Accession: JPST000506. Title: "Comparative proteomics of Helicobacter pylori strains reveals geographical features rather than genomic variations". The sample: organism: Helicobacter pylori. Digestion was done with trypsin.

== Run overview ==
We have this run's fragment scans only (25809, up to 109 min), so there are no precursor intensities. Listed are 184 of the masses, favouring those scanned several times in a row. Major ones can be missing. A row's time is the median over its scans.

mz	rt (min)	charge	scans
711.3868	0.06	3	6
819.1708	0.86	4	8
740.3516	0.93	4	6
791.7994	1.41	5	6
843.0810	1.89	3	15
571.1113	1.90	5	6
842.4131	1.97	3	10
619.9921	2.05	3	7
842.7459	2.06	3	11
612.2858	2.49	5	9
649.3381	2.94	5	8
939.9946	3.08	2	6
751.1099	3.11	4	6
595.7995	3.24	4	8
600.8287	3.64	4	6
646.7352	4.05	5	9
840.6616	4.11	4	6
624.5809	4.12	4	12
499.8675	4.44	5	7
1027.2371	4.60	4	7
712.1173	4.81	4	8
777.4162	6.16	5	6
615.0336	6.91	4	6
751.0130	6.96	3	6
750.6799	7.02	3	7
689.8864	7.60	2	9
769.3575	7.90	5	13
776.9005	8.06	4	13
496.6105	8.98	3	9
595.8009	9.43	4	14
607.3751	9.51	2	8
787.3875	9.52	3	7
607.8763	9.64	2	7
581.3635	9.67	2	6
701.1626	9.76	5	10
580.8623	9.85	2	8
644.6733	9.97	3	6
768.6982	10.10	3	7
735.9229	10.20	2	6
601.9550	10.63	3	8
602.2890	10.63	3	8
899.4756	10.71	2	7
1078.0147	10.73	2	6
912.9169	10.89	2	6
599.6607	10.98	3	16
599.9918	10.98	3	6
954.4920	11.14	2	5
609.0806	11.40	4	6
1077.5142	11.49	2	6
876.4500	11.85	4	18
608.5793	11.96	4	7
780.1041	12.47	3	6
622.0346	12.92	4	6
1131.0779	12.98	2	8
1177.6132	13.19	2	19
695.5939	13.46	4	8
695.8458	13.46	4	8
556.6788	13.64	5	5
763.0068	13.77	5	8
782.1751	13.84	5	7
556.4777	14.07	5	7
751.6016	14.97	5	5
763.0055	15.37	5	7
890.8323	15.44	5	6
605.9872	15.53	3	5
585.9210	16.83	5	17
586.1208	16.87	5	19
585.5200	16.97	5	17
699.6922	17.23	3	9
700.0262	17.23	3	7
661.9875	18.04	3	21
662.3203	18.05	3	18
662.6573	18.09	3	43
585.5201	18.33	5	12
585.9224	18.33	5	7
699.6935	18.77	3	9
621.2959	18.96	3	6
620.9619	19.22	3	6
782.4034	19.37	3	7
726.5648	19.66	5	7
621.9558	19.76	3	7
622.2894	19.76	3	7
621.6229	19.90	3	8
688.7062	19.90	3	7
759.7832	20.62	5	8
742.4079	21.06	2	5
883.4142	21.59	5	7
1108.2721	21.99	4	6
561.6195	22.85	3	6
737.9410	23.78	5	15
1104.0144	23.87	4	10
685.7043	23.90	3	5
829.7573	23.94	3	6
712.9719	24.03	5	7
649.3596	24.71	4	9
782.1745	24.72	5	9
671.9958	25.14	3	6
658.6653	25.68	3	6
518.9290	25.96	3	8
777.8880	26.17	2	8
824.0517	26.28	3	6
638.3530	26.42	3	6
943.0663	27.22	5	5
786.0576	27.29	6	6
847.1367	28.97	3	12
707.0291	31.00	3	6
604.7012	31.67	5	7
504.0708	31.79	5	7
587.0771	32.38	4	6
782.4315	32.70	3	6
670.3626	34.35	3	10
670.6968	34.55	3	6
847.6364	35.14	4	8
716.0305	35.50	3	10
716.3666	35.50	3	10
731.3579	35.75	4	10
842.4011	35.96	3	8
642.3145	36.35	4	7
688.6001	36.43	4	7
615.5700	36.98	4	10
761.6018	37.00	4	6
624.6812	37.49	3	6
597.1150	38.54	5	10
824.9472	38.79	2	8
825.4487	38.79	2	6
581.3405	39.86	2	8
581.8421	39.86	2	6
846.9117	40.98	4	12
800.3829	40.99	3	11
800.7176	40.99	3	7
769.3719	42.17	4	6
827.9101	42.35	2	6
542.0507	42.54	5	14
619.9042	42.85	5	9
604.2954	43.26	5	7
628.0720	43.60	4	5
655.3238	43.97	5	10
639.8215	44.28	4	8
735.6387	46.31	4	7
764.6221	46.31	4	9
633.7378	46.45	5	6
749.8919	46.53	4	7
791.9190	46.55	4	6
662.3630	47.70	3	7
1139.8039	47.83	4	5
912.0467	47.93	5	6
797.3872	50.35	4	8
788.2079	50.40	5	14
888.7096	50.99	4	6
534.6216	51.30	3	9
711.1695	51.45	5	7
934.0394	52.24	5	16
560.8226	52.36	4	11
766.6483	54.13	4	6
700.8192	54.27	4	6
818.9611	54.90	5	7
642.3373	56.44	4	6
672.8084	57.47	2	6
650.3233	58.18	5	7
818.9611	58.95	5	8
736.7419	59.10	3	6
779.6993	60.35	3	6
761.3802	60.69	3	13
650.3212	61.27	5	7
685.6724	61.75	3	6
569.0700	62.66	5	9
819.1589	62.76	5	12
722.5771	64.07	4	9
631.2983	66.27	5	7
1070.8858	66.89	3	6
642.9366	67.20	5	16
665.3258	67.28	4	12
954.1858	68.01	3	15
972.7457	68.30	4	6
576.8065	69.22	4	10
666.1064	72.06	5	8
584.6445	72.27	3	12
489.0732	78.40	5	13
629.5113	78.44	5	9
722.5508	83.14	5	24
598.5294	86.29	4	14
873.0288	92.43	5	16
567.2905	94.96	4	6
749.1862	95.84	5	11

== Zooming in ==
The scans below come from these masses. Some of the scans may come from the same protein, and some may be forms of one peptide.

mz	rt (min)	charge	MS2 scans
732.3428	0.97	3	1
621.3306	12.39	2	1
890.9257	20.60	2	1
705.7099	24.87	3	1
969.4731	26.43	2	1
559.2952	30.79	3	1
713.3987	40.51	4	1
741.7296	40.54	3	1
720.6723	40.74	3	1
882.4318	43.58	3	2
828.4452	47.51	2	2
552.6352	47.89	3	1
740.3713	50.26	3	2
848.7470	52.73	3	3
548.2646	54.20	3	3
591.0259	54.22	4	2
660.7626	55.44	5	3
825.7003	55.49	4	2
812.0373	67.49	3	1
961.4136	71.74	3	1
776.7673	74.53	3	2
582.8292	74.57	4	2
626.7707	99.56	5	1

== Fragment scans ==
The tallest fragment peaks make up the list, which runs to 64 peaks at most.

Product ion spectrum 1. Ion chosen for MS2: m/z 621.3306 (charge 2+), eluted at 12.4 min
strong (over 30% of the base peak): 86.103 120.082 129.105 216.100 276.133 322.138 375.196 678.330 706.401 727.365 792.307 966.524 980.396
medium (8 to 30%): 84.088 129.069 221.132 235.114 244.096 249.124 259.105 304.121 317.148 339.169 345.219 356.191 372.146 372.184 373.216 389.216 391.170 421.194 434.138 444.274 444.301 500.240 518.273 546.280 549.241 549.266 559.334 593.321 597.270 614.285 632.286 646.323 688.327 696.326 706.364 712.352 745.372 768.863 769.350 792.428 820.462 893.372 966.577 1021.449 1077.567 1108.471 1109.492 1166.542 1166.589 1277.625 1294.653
Assigned peaks: {"y3 +GLR": 345.219, "y4 +V": 444.301, "y6 +FD": 706.401, "y8 +FL": 966.524, "b2 +FQ": 276.133, "y9-NH3": 1077.567, "b2-NH3": 259.105, "b4-H2O": 518.273, "int. QFL": 389.216, "F immonium": 120.082}
Matches:
#1 FQFLFDVGLR (confidence 90%)

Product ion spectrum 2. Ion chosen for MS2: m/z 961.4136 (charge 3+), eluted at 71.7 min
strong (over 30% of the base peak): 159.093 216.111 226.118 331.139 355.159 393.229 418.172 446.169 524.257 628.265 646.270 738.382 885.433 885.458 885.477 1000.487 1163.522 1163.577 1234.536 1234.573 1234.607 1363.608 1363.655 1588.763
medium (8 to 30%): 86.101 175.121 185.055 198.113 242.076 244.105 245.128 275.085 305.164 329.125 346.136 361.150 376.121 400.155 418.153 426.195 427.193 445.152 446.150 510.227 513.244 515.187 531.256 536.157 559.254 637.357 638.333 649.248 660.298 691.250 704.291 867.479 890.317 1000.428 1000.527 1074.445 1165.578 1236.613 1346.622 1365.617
Assigned peaks: {"y1 +R": 175.121, "y3 +AF": 393.229, "y4 +M": 524.257, "y5 +L": 637.357, "y6 +T": 738.382, "y7 +F": 885.458, "y8 +D": 1000.487, "y9 +Y": 1163.577, "y10 +A": 1234.607, "y11 +E": 1363.655, "y13 +PQ": 1588.763, "b4": 446.169, "b5 +I": 559.254, "b6 +S": 646.270, "y2-NH3": 305.164, "y11-NH3": 1346.622, "b2-H2O": 185.055, "b3-H2O": 242.076, "b6-H2O": 628.265, "a4": 418.172, "int. C[+57.0215]N": 275.085, "int. PQEAYD": 704.291, "W immonium": 159.093}
Matches:
#1 DSGWISLC[+57.0215]TC[+57.0215]NPQEAYDFTLMAFR (confidence 99%)

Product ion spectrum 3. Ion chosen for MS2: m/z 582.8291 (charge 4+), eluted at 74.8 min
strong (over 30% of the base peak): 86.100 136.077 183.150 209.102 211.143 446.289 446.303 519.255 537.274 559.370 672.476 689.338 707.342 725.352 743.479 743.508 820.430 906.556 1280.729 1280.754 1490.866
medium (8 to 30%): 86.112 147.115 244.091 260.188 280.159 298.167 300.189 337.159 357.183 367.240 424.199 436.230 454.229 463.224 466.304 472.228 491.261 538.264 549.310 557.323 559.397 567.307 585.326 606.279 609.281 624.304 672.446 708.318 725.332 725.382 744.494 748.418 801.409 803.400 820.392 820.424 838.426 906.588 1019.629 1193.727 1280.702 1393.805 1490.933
Assigned peaks: {"y1 +K": 147.115, "y4 +SVL": 446.303, "y5 +I": 559.370, "y6 +I": 672.476, "y7 +A": 743.508, "y8 +Y": 906.556, "y9 +L": 1019.629, "y11 +SS": 1193.727, "y12 +S": 1280.754, "y13 +L": 1393.805, "y14 +P": 1490.866, "b2 +AH": 209.102, "b3 +Q": 337.159, "b4 +S": 424.199, "b5 +L": 537.274, "b6 +S": 624.304, "b7 +T": 725.352, "b8 +I": 838.426, "b5-H2O": 519.255, "b7-H2O": 707.342, "b7-NH3": 708.318, "b8-H2O": 820.430, "b16-NH3++": 820.424, "int. IP-CO": 183.150, "int. IP": 211.143, "int. ISV": 300.189, "Y immonium": 136.077}
Matches:
#1 AHQSLSTIPLSSSLYAIISVLK (confidence 50%)
#2 AHQSLSTIPISSSLYAIISVLK (confidence 50%)
The sequence fits with Ile and with Leu.

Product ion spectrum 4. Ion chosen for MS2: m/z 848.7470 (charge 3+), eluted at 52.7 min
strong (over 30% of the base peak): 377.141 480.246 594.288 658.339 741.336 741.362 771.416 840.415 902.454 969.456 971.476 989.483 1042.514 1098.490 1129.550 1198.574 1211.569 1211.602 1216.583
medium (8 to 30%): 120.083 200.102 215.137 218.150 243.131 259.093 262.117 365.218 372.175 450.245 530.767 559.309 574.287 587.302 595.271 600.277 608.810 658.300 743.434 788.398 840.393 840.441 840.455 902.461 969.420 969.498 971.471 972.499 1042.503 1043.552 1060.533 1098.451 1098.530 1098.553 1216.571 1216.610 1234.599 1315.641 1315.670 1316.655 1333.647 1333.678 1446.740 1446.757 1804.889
Assigned peaks: {"y2 +AK": 218.150, "y3 +F": 365.218, "y4 +D": 480.246, "y5 +N": 594.288, "y6 +F": 741.362, "y7 +V": 840.415, "y8 +E": 969.456, "y9 +E": 1098.530, "y10 +I": 1211.602, "b2 +AQ": 200.102, "b4 +LH": 450.245, "b5 +H": 587.302, "b6 +A": 658.339, "b7 +I": 771.416, "b8 +M": 902.461, "b9 +S": 989.483, "b10 +A": 1060.533, "b10++": 530.767, "b11++ +S": 574.287, "b12 +S": 1234.599, "b13 +V": 1333.678, "b14 +I": 1446.757, "b15++ +E": 788.398, "b17++ +EV": 902.454, "b9-H2O": 971.476, "b10-H2O": 1042.514, "b11-H2O": 1129.550, "b12-H2O": 1216.583, "b13-H2O": 1315.670, "b13-NH3": 1316.655, "a5": 559.309, "a7": 743.434, "int. IE-CO": 215.137, "int. IE": 243.131, "int. EE": 259.093, "int. FN": 262.117, "int. IEE": 372.175, "F immonium": 120.083}
Matches:
#1 AQLHHAIMSASSVIEEVFNDFAK (confidence 99%)

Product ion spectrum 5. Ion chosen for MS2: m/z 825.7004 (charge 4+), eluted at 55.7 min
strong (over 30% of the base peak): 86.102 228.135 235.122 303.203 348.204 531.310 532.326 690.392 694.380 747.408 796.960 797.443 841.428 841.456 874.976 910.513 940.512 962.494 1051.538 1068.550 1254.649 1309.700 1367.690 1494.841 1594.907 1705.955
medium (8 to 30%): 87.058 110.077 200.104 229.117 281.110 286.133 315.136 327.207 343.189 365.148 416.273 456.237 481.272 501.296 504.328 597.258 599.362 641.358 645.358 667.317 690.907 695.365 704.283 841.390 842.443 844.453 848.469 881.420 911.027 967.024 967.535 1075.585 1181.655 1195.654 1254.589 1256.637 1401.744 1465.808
Assigned peaks: {"y3 +GVK": 303.203, "y5 +DL": 531.310, "y6 +Y": 694.380, "y7 +F": 841.456, "y8 +V": 940.512, "y11 +DAQ": 1254.649, "y29++++": 797.443, "b5": 532.326, "b13++": 690.392, "b14++ +N": 747.408, "b15++ +V": 796.960, "b16 +L": 1705.955, "b17++ +N": 910.513, "y9-NH3": 1051.538, "a5": 504.328, "int. PHI": 348.204}
Matches:
#1 IAPHIPIHLSTQANVLNLLDAQVFYDLGVK (confidence 90%)

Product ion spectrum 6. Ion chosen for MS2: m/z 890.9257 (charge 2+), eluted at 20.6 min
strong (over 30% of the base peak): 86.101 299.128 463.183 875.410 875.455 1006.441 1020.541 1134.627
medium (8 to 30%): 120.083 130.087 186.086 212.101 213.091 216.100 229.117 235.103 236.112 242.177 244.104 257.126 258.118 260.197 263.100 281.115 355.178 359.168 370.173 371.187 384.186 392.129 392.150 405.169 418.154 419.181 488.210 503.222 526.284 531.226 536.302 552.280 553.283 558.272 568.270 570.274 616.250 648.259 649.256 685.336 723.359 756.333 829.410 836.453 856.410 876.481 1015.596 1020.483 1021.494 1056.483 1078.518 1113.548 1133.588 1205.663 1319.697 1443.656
Assigned peaks: {"y2 +LK": 260.197, "y4 +EF": 536.302, "y9": 1020.541, "b2 +DF": 263.100, "b3 +E": 392.150, "b4 +A": 463.183, "b6 +NA": 648.259, "y1-NH3": 130.087, "a2": 235.103, "F immonium": 120.083}
Matches:
#1 DFEANAIGQIGEEFLK (confidence 90%)

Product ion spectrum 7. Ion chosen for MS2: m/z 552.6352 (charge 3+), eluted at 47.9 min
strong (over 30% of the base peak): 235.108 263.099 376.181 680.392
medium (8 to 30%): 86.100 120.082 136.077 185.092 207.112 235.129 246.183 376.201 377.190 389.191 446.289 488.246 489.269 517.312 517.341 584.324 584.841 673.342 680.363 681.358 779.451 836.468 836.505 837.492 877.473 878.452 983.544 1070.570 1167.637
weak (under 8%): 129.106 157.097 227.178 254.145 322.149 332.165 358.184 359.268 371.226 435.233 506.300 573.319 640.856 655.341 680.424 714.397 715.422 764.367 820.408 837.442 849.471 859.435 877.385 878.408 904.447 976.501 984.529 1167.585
Assigned peaks: {"y2 +VK": 246.183, "y3 +L": 359.268, "y4 +S": 446.289, "y5 +A": 517.341, "y6 +Y": 680.392, "y7 +V": 779.451, "y8 +G": 836.468, "y9 +F": 983.544, "y10 +S": 1070.570, "y11 +P": 1167.637, "y11++": 584.324, "y12++ +L": 640.856, "b2 +DF": 263.099, "b3 +I": 376.181, "b4 +L": 489.269, "b6 +PS": 673.342, "b7 +F": 820.408, "b9 +GV": 976.501, "b6-H2O": 655.341, "b8-H2O": 859.435, "a2": 235.108, "int. PS": 185.092, "int. ASLV": 371.226, "int. PSFGV": 488.246, "F immonium": 120.082, "Y immonium": 136.077}
Matches:
#1 DFILPSFGVYASLVK (confidence 99%)

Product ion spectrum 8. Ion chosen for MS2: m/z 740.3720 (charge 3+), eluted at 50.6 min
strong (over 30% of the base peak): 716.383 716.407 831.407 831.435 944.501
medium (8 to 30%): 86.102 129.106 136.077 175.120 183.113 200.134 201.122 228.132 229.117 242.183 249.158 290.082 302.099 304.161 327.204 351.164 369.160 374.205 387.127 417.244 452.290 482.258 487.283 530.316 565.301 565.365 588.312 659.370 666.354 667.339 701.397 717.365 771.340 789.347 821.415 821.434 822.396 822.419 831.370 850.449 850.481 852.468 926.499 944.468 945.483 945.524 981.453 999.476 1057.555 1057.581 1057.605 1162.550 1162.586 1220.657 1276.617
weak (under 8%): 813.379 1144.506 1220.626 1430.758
Assigned peaks: {"y1 +R": 175.120, "y2 +E": 304.161, "y3 +L": 417.244, "y5 +EL": 659.370, "y6 +G": 716.383, "y7 +D": 831.407, "y8 +I": 944.501, "y9 +L": 1057.581, "y10 +Y": 1220.657, "b2 +EV": 229.117, "b7": 789.347, "b9 +PL": 999.476, "b10 +Y": 1162.550, "y8-H2O": 926.499, "b5-H2O": 482.258, "b7-H2O": 771.340, "b9-H2O": 981.453, "a2": 201.122, "int. C[+57.0215]E": 290.082, "int. DGE": 302.099, "int. PLY": 374.205, "Y immonium": 136.077}
Matches:
#1 EVSALC[+57.0215]EPLYLIDGELLER (confidence 50%)
#2 EVSAIC[+57.0215]EPLYLIDGELLER (confidence 50%)
The sequence fits with Ile and with Leu.

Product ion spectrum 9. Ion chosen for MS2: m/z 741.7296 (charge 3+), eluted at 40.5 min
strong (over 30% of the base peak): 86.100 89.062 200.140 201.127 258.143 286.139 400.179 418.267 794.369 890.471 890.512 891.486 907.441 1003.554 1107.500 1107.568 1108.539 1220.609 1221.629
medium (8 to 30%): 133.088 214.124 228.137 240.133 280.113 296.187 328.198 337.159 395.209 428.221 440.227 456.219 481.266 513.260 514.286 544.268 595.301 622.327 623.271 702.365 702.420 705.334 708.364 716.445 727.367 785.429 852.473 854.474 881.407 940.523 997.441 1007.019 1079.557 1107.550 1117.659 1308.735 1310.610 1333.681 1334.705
Assigned peaks: {"y4": 418.267, "y9": 890.512, "y10 +L": 1003.554, "b2 +[+57.0215]-DL": 286.139, "b3 +N": 400.179, "b4 +L": 513.260, "b7 +SGH": 794.369, "b8 +I": 907.441, "b10 +AE": 1107.550, "b11 +I": 1220.609, "b12 +L": 1333.681, "y4-NH3++": 201.127, "b13-NH3++": 702.365, "a2": 258.143}
Matches:
#1 [+57.0215]-DLNLSGHIAEILSSNAISALK (confidence 40%)
#2 anything else (confidence 60%)

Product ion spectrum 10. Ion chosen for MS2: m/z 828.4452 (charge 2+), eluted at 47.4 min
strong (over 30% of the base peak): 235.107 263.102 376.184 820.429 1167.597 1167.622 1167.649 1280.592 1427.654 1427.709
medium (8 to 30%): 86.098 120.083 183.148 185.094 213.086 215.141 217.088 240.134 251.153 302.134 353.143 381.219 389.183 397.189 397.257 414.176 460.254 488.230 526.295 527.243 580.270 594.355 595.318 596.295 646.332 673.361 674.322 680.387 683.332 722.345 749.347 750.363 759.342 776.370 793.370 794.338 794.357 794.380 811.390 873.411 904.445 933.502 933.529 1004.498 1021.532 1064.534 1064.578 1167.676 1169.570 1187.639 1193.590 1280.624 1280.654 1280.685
The same neutral mass as scan 7, in a different charge state. Shared peaks include that scan's b2, b3, y6 and y11.
Assigned peaks: {"y6": 680.387, "y11": 1167.649, "b2 +DF": 263.102, "b3 +I": 376.184, "b6 +LPS": 673.361, "b7 +F": 820.429, "a2": 235.107, "int. PSFG": 389.183, "L/I immonium": 86.098, "F immonium": 120.083}
Matches:
#1 DFILPSFGVYASLVK (confidence 90%)

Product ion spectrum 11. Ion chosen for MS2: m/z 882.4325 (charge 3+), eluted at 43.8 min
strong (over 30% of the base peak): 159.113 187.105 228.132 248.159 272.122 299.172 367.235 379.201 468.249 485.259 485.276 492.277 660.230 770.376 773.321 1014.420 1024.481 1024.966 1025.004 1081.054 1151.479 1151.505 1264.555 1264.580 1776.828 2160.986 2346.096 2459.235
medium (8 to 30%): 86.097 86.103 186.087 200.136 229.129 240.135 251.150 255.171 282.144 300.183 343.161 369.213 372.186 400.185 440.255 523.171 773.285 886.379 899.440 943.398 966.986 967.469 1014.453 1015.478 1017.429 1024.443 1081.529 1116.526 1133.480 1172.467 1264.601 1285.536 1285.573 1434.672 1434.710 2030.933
Assigned peaks: {"y2 +TK": 248.159, "y3 +M": 379.201, "y4 +I": 492.277, "y6 +YD": 770.376, "y8 +DE": 1014.453, "y9 +H": 1151.505, "y10 +I": 1264.580, "y12 +GI": 1434.710, "y15 +IND": 1776.828, "y17++ +GV": 966.986, "y18++ +D": 1024.481, "y20++ +AI": 1116.526, "y21 +N": 2346.096, "y22 +L": 2459.235, "b2 +SV": 187.105, "b5 +LNA": 485.276, "y9-H2O": 1133.480, "y18-NH3": 2030.933, "y18-H2O++": 1015.478, "b5-NH3": 468.249, "a2": 159.113, "int. NA": 186.087, "int. LN": 228.132, "int. IH": 251.150, "int. DGV": 272.122, "int. LNA": 299.172, "int. IND": 343.161, "L/I immonium": 86.097}
Matches:
#1 SVLNAIDGVINDGIIHDEYDIMTK (confidence 99%)

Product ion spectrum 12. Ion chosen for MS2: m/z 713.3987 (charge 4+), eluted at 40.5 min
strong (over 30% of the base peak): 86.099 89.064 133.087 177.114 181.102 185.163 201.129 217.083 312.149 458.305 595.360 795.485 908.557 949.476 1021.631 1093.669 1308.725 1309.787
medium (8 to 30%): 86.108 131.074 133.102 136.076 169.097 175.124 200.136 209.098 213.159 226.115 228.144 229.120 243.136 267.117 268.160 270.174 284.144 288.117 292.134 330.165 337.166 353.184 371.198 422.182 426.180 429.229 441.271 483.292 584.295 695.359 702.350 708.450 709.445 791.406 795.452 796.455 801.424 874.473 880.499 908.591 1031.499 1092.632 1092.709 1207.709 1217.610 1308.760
Assigned peaks: {"y4": 458.305, "y5 +H": 595.360, "y6 +L": 708.450, "y7 +S": 795.485, "y8 +L": 908.557, "y9 +L": 1021.631, "y10 +A": 1092.709, "y11 +D": 1207.709, "y12 +T": 1308.760, "b2 +VL": 213.159, "b4 +DT": 429.229, "y4-NH3": 441.271, "a2": 185.163, "int. TDA": 288.117, "int. LDT": 330.165, "L/I immonium": 86.099, "Y immonium": 136.076}
Matches:
#1 VLDTIYQNKPAVSITDALLSLHALVR (confidence 90%)

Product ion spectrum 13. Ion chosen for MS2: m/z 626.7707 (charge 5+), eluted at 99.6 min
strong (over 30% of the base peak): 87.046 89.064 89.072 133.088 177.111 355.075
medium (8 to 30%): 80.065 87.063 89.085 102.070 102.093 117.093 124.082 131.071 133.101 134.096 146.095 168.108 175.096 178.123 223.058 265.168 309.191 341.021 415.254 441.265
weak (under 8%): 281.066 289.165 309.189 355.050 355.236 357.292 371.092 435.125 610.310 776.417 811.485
Assigned peaks: none
Matches: none found

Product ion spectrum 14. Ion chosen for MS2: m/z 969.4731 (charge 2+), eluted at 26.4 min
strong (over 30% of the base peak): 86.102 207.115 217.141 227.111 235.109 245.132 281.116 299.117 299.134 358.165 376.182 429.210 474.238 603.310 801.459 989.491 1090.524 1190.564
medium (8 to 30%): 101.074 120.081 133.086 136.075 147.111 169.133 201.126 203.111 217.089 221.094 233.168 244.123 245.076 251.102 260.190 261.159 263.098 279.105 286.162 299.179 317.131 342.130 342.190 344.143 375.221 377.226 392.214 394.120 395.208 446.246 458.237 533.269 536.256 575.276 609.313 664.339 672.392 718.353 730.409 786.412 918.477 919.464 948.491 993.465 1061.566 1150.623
Assigned peaks: {"y1 +K": 147.111, "y3 +MV": 377.226, "y5 +PE": 603.310, "y6 +D": 718.353, "y8 +SL": 918.477, "y9 +A": 989.491, "y10 +T": 1090.524, "b2 +IM": 245.132, "a2": 217.141, "int. DPE": 342.130, "int. DEV": 344.143, "F immonium": 120.081}
Matches:
#1 IMLFDEVTASLDPEMVK (confidence 99%)

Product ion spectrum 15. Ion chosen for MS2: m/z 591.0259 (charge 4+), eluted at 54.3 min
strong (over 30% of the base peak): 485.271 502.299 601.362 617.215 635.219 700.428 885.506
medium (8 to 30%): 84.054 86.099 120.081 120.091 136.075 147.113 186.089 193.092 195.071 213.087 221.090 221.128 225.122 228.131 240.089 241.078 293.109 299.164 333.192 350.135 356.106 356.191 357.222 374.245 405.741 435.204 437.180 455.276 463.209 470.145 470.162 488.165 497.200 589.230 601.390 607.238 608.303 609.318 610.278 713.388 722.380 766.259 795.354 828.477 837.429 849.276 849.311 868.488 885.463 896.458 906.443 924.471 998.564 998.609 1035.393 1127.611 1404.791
Assigned peaks: {"y1 +K": 147.113, "y3 +QV": 374.245, "y4 +Q": 502.299, "y5 +V": 601.362, "y6 +V": 700.428, "y8 +GQ": 885.506, "y9 +L": 998.609, "b5": 488.165, "b6 +F": 635.219, "b7 +M": 766.259, "y4-NH3": 485.271, "y8-NH3": 868.488, "b2-H2O": 241.078, "b3-H2O": 356.106, "b5-H2O": 470.145, "b6-H2O": 617.215, "b8-H2O": 849.311, "int. GY": 221.090, "int. QV": 228.131, "int. YE": 293.109, "int. GYE": 350.135, "int. VQQ": 356.191, "int. FGYE": 497.200, "L/I immonium": 86.099, "F immonium": 120.081, "Y immonium": 136.075}
Matches:
#1 EEDGGFMTFGYELGQVVQQVK (confidence 99%)

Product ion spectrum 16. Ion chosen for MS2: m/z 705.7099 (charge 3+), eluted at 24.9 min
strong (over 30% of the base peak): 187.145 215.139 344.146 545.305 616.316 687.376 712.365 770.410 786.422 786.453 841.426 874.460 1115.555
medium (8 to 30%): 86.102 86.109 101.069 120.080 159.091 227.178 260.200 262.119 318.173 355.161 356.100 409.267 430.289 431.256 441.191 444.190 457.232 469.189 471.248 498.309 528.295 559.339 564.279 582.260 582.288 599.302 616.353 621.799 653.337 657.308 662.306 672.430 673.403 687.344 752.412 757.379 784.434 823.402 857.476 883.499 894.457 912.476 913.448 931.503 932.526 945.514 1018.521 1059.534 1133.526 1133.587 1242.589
Assigned peaks: {"y2 +LK": 260.200, "y5 +EAV": 559.339, "y6 +L": 672.430, "y9 +GN[+0.9840]S": 931.503, "y11 +DS": 1133.587, "y17++": 894.457, "b2 +TI": 215.139, "b8": 883.499, "y8-NH3": 857.476, "y11-H2O": 1115.555, "b7-H2O": 752.412, "a2": 187.145}
Matches:
#1 TILVVDEIVDSGN[+0.9840]SLEAVLK (confidence 60%)
#2 anything else (confidence 40%)

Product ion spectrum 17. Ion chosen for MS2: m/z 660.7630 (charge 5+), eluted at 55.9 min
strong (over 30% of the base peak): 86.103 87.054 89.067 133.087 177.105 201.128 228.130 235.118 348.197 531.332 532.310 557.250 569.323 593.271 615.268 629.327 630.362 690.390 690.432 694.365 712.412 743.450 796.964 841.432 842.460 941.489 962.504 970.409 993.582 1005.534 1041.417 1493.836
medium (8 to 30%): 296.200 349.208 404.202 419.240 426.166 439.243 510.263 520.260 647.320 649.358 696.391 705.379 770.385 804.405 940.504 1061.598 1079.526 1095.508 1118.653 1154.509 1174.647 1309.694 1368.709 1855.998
Same neutral mass as scan 5, at another charge and at about the same time. The peaks in common include scan 5's b13++, b15++, y6 and y8.
Assigned peaks: {"y6": 694.365, "y7 +F": 841.432, "y8 +V": 940.504, "b4": 419.240, "b5 +I": 532.310, "b13++": 690.390, "b14 +N": 1493.836, "b15++ +V": 796.964, "b16+++ +L": 569.323, "b10-H2O": 1061.598, "N immonium": 87.054}
Matches:
#1 IAPHIPIHLSTQANVLNLLDAQVFYDLGVK (confidence 90%)

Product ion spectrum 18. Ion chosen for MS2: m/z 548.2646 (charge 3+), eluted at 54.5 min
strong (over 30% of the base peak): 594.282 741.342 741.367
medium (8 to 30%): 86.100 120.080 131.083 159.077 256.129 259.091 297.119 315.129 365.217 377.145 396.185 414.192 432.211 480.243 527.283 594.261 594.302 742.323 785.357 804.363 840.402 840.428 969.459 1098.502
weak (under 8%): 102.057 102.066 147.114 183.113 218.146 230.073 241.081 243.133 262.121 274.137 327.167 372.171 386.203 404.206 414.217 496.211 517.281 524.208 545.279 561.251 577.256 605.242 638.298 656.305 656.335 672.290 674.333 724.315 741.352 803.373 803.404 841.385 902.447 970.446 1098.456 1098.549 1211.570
Compared with scan 4, the neutral mass is about 901.45 Da lighter. Shared peaks include that scan's y2, y3, y4, y5, y6, y7 and y8.
Assigned peaks: {"y1 +K": 147.114, "y2 +A": 218.146, "y3 +F": 365.217, "y3++": 183.113, "y4 +D": 480.243, "y5 +N": 594.282, "y6 +F": 741.352, "y7 +V": 840.428, "y8 +E": 969.459, "y9 +E": 1098.502, "b2 +SA": 159.077, "b5 +SSV": 432.211, "b7 +IE": 674.333, "b8 +E": 803.373, "b9 +V": 902.447, "y5-NH3": 577.256, "b4-H2O": 315.129, "b5-H2O": 414.192, "b6-H2O": 527.283, "b7-H2O": 656.335, "b8-H2O": 785.357, "a2": 131.083, "int. EE-H2O": 241.081, "int. IE": 243.133, "int. SSV-H2O": 256.129, "int. EE": 259.091, "int. SSV": 274.137, "int. FND": 377.145, "int. FNDF": 524.208, "F immonium": 120.080}
Matches:
#1 SASSVIEEVFNDFAK (confidence 99%)

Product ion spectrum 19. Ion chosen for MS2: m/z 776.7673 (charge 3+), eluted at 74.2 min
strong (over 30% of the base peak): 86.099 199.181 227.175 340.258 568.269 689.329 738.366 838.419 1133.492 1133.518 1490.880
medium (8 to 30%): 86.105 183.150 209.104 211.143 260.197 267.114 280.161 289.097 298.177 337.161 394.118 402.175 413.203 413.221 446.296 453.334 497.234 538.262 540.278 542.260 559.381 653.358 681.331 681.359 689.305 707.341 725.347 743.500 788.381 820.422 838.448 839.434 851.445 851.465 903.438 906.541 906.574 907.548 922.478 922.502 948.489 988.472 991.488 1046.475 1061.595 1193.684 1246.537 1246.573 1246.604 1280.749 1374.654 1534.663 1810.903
Assigned peaks: {"y2 +LK": 260.197, "y4 +SV": 446.296, "y5 +I": 559.381, "y7 +AI": 743.500, "y8 +Y": 906.574, "y12": 1280.749, "y14 +PL": 1490.880, "b2 +AH": 209.104, "b3 +Q": 337.161, "b8": 838.448, "b7-H2O": 707.341, "b8-H2O": 820.422, "int. PLS": 298.177}
Matches:
#1 AHQSLSTIPLSSSLYAIISVLK (confidence 45%)
#2 AHQSLSTIPISSSLYAIISVLK (confidence 45%)
The sequence fits with Ile and with Leu.

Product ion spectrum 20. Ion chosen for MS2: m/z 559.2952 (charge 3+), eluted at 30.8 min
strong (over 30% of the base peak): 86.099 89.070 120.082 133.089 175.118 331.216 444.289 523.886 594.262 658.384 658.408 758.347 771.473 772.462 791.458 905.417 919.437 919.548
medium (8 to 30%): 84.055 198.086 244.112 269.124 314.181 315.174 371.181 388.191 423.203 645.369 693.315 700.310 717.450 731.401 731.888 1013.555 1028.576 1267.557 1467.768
Assigned peaks: {"y1 +R": 175.118, "y4 +LGV": 444.289, "y6 +VD": 658.384, "y7 +L": 771.473, "y13++": 731.401, "b7": 758.347, "b8 +F": 905.417, "y3-NH3": 314.181, "y9-H2O": 1028.576, "int. PNG": 269.124, "int. FQF": 423.203, "L/I immonium": 86.099, "F immonium": 120.082}
Matches:
#1 VDPNGFQFLVDLGVR (confidence 90%)

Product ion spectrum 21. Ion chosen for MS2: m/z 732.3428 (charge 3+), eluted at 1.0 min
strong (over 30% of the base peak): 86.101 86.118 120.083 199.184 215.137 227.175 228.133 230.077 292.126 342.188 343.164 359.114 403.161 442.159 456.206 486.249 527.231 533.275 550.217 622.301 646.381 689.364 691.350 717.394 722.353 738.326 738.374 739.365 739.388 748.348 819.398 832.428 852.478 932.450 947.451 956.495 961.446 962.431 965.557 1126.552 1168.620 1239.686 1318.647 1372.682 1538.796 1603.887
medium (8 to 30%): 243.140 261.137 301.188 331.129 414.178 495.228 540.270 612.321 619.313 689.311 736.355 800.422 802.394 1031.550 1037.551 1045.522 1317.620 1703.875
Assigned peaks: none
Matches: no reliable match

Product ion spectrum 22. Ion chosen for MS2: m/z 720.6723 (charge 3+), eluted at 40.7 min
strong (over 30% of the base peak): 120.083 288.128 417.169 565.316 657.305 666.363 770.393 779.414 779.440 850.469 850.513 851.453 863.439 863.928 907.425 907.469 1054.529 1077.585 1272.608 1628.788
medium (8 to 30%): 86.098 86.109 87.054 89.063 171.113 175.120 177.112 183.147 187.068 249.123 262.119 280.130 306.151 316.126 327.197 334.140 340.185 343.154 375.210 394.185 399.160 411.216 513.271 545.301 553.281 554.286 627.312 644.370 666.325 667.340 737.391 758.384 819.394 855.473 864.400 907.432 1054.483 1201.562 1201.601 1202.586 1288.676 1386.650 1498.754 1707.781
Assigned peaks: {"y1 +R": 175.120, "y5": 657.305, "y6 +I": 770.393, "y7 +H": 907.432, "y8 +F": 1054.529, "y9 +F": 1201.601, "y10 +A": 1272.608, "y11 +N": 1386.650, "y13 +LE": 1628.788, "y14++ +P": 863.439, "b2 +EG": 187.068, "b3 +F": 334.140, "b3-H2O": 316.126, "b4-H2O": 417.169, "b6-H2O": 627.312, "int. PLE": 340.185, "L/I immonium": 86.098, "F immonium": 120.083}
Matches:
#1 EGFTPLENAFFHITYSMR (confidence 99%)

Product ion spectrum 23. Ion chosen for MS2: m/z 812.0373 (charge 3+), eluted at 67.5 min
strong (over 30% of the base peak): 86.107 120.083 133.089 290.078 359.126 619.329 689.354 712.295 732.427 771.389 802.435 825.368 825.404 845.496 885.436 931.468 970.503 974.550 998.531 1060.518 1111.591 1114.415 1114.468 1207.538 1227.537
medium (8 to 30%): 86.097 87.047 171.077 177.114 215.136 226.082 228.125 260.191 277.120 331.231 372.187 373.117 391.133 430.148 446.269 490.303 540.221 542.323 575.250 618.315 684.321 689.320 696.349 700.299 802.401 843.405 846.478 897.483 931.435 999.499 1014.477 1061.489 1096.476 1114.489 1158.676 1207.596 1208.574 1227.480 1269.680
Assigned peaks: {"y3 +ALK": 331.231, "y4 +D": 446.269, "y6 +NE": 689.354, "y7 +I": 802.435, "y8 +E": 931.468, "y9 +E": 1060.518, "y10 +F": 1207.596, "b2 +[+43.0058]-DM": 290.078, "b3 +T": 391.133, "b5 +IA": 575.250, "b6 +H": 712.295, "b7 +L": 825.404, "b9 +C[+57.0215]E": 1114.468, "b10 +I": 1227.537, "b3-H2O": 373.117, "b9-H2O": 1096.476, "int. HLC[+57.0215]E": 540.221, "L/I immonium": 86.097, "F immonium": 120.083}
Matches:
#1 [+43.0058]-DMTIAHLC[+57.0215]EIFEEINEDALK (confidence 75%)
#2 anything else (confidence 25%)

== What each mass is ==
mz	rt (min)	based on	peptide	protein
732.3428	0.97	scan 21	unassigned	-
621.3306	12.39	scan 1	FQFLFDVGLR	alpB
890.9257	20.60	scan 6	DFEANAIGQIGEEFLK	Restriction endonuclease (A0AAW9KDU4)
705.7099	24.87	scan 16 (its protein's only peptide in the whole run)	TILVVDEIVDSGN[+0.9840]SLEAVLK (uncertain)	Nicotinate phosphoribosyltransferase (A0A1Q9J9U5), if the peptide is right (rests on one peptide)
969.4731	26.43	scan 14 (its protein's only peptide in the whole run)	IMLFDEVTASLDPEMVK	Probable ABC transporter ATP-binding protein PEB1C (A0AAN1MY97) (rests on one peptide)
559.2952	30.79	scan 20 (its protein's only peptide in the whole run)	VDPNGFQFLVDLGVR	Outer membrane protein (A0AAE7P4M6) (rests on one peptide)
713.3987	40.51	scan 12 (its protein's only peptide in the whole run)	VLDTIYQNKPAVSITDALLSLHALVR	Permease (A0ABD6QY21) (rests on one peptide)
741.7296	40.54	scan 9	[+57.0215]-DLNLSGHIAEILSSNAISALK (only a guess)	trhP, if the peptide is right
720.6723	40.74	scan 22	EGFTPLENAFFHITYSMR	a variant or close relative of Tetratricopeptide repeat protein (A0A7K1NZZ4)
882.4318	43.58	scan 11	SVLNAIDGVINDGIIHDEYDIMTK	Restriction endonuclease (A0AAW9KDU4)
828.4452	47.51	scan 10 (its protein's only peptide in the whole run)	DFILPSFGVYASLVK	Riboflavin biosynthesis protein (A0A2A6T345) (rests on one peptide)
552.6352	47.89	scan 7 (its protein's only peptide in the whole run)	DFILPSFGVYASLVK	Riboflavin biosynthesis protein (A0A2A6T345) (rests on one peptide)
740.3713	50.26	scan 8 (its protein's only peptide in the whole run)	EVSALC[+57.0215]EPLYLIDGELLER (I or L uncertain)	a variant or close relative of pdxA (rests on one peptide)
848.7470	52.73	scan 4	AQLHHAIMSASSVIEEVFNDFAK	2-oxoacid:ferredoxin oxidoreductase subunit alpha (A0A293SDE7)
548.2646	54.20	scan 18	SASSVIEEVFNDFAK	2-oxoacid:ferredoxin oxidoreductase subunit alpha (A0A293SDE7)
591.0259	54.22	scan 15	EEDGGFMTFGYELGQVVQQVK	alpB
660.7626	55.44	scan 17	IAPHIPIHLSTQANVLNLLDAQVFYDLGVK	trhP
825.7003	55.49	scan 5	IAPHIPIHLSTQANVLNLLDAQVFYDLGVK	trhP
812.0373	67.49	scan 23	[+43.0058]-DMTIAHLC[+57.0215]EIFEEINEDALK (uncertain)	2-oxoacid:ferredoxin oxidoreductase subunit alpha (A0A293SDE7), if the peptide is right
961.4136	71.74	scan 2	DSGWISLC[+57.0215]TC[+57.0215]NPQEAYDFTLMAFR	a variant or close relative of 2-oxoacid:ferredoxin oxidoreductase subunit alpha (A0A293SDE7)
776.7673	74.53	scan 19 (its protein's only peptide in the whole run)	AHQSLSTIPLSSSLYAIISVLK (I or L uncertain)	50S ribosomal protein L22 (A0AAE7DU84) (rests on one peptide)
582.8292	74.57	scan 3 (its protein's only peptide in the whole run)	AHQSLSTIPLSSSLYAIISVLK (I or L uncertain)	50S ribosomal protein L22 (A0AAE7DU84) (rests on one peptide)
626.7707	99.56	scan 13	unassigned	-

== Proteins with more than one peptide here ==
- Scans 1 and 15: 2 peptides of Adhesin (alpB, A0PAR3). These scans cover residues 42-62 and 464-473 of its 528 residues.
- Scans 2, 4 and 18: 3 peptides of 2-oxoacid:ferredoxin oxidoreductase subunit alpha (RGC53_05220, A0A293SDE7) or of its close relatives. Scan 23 may belong here too.
- Scans 6 and 11: 2 peptides of Restriction endonuclease (RGC63_06625, A0AAW9KDU4). These scans cover residues 33-72 of its 182 residues.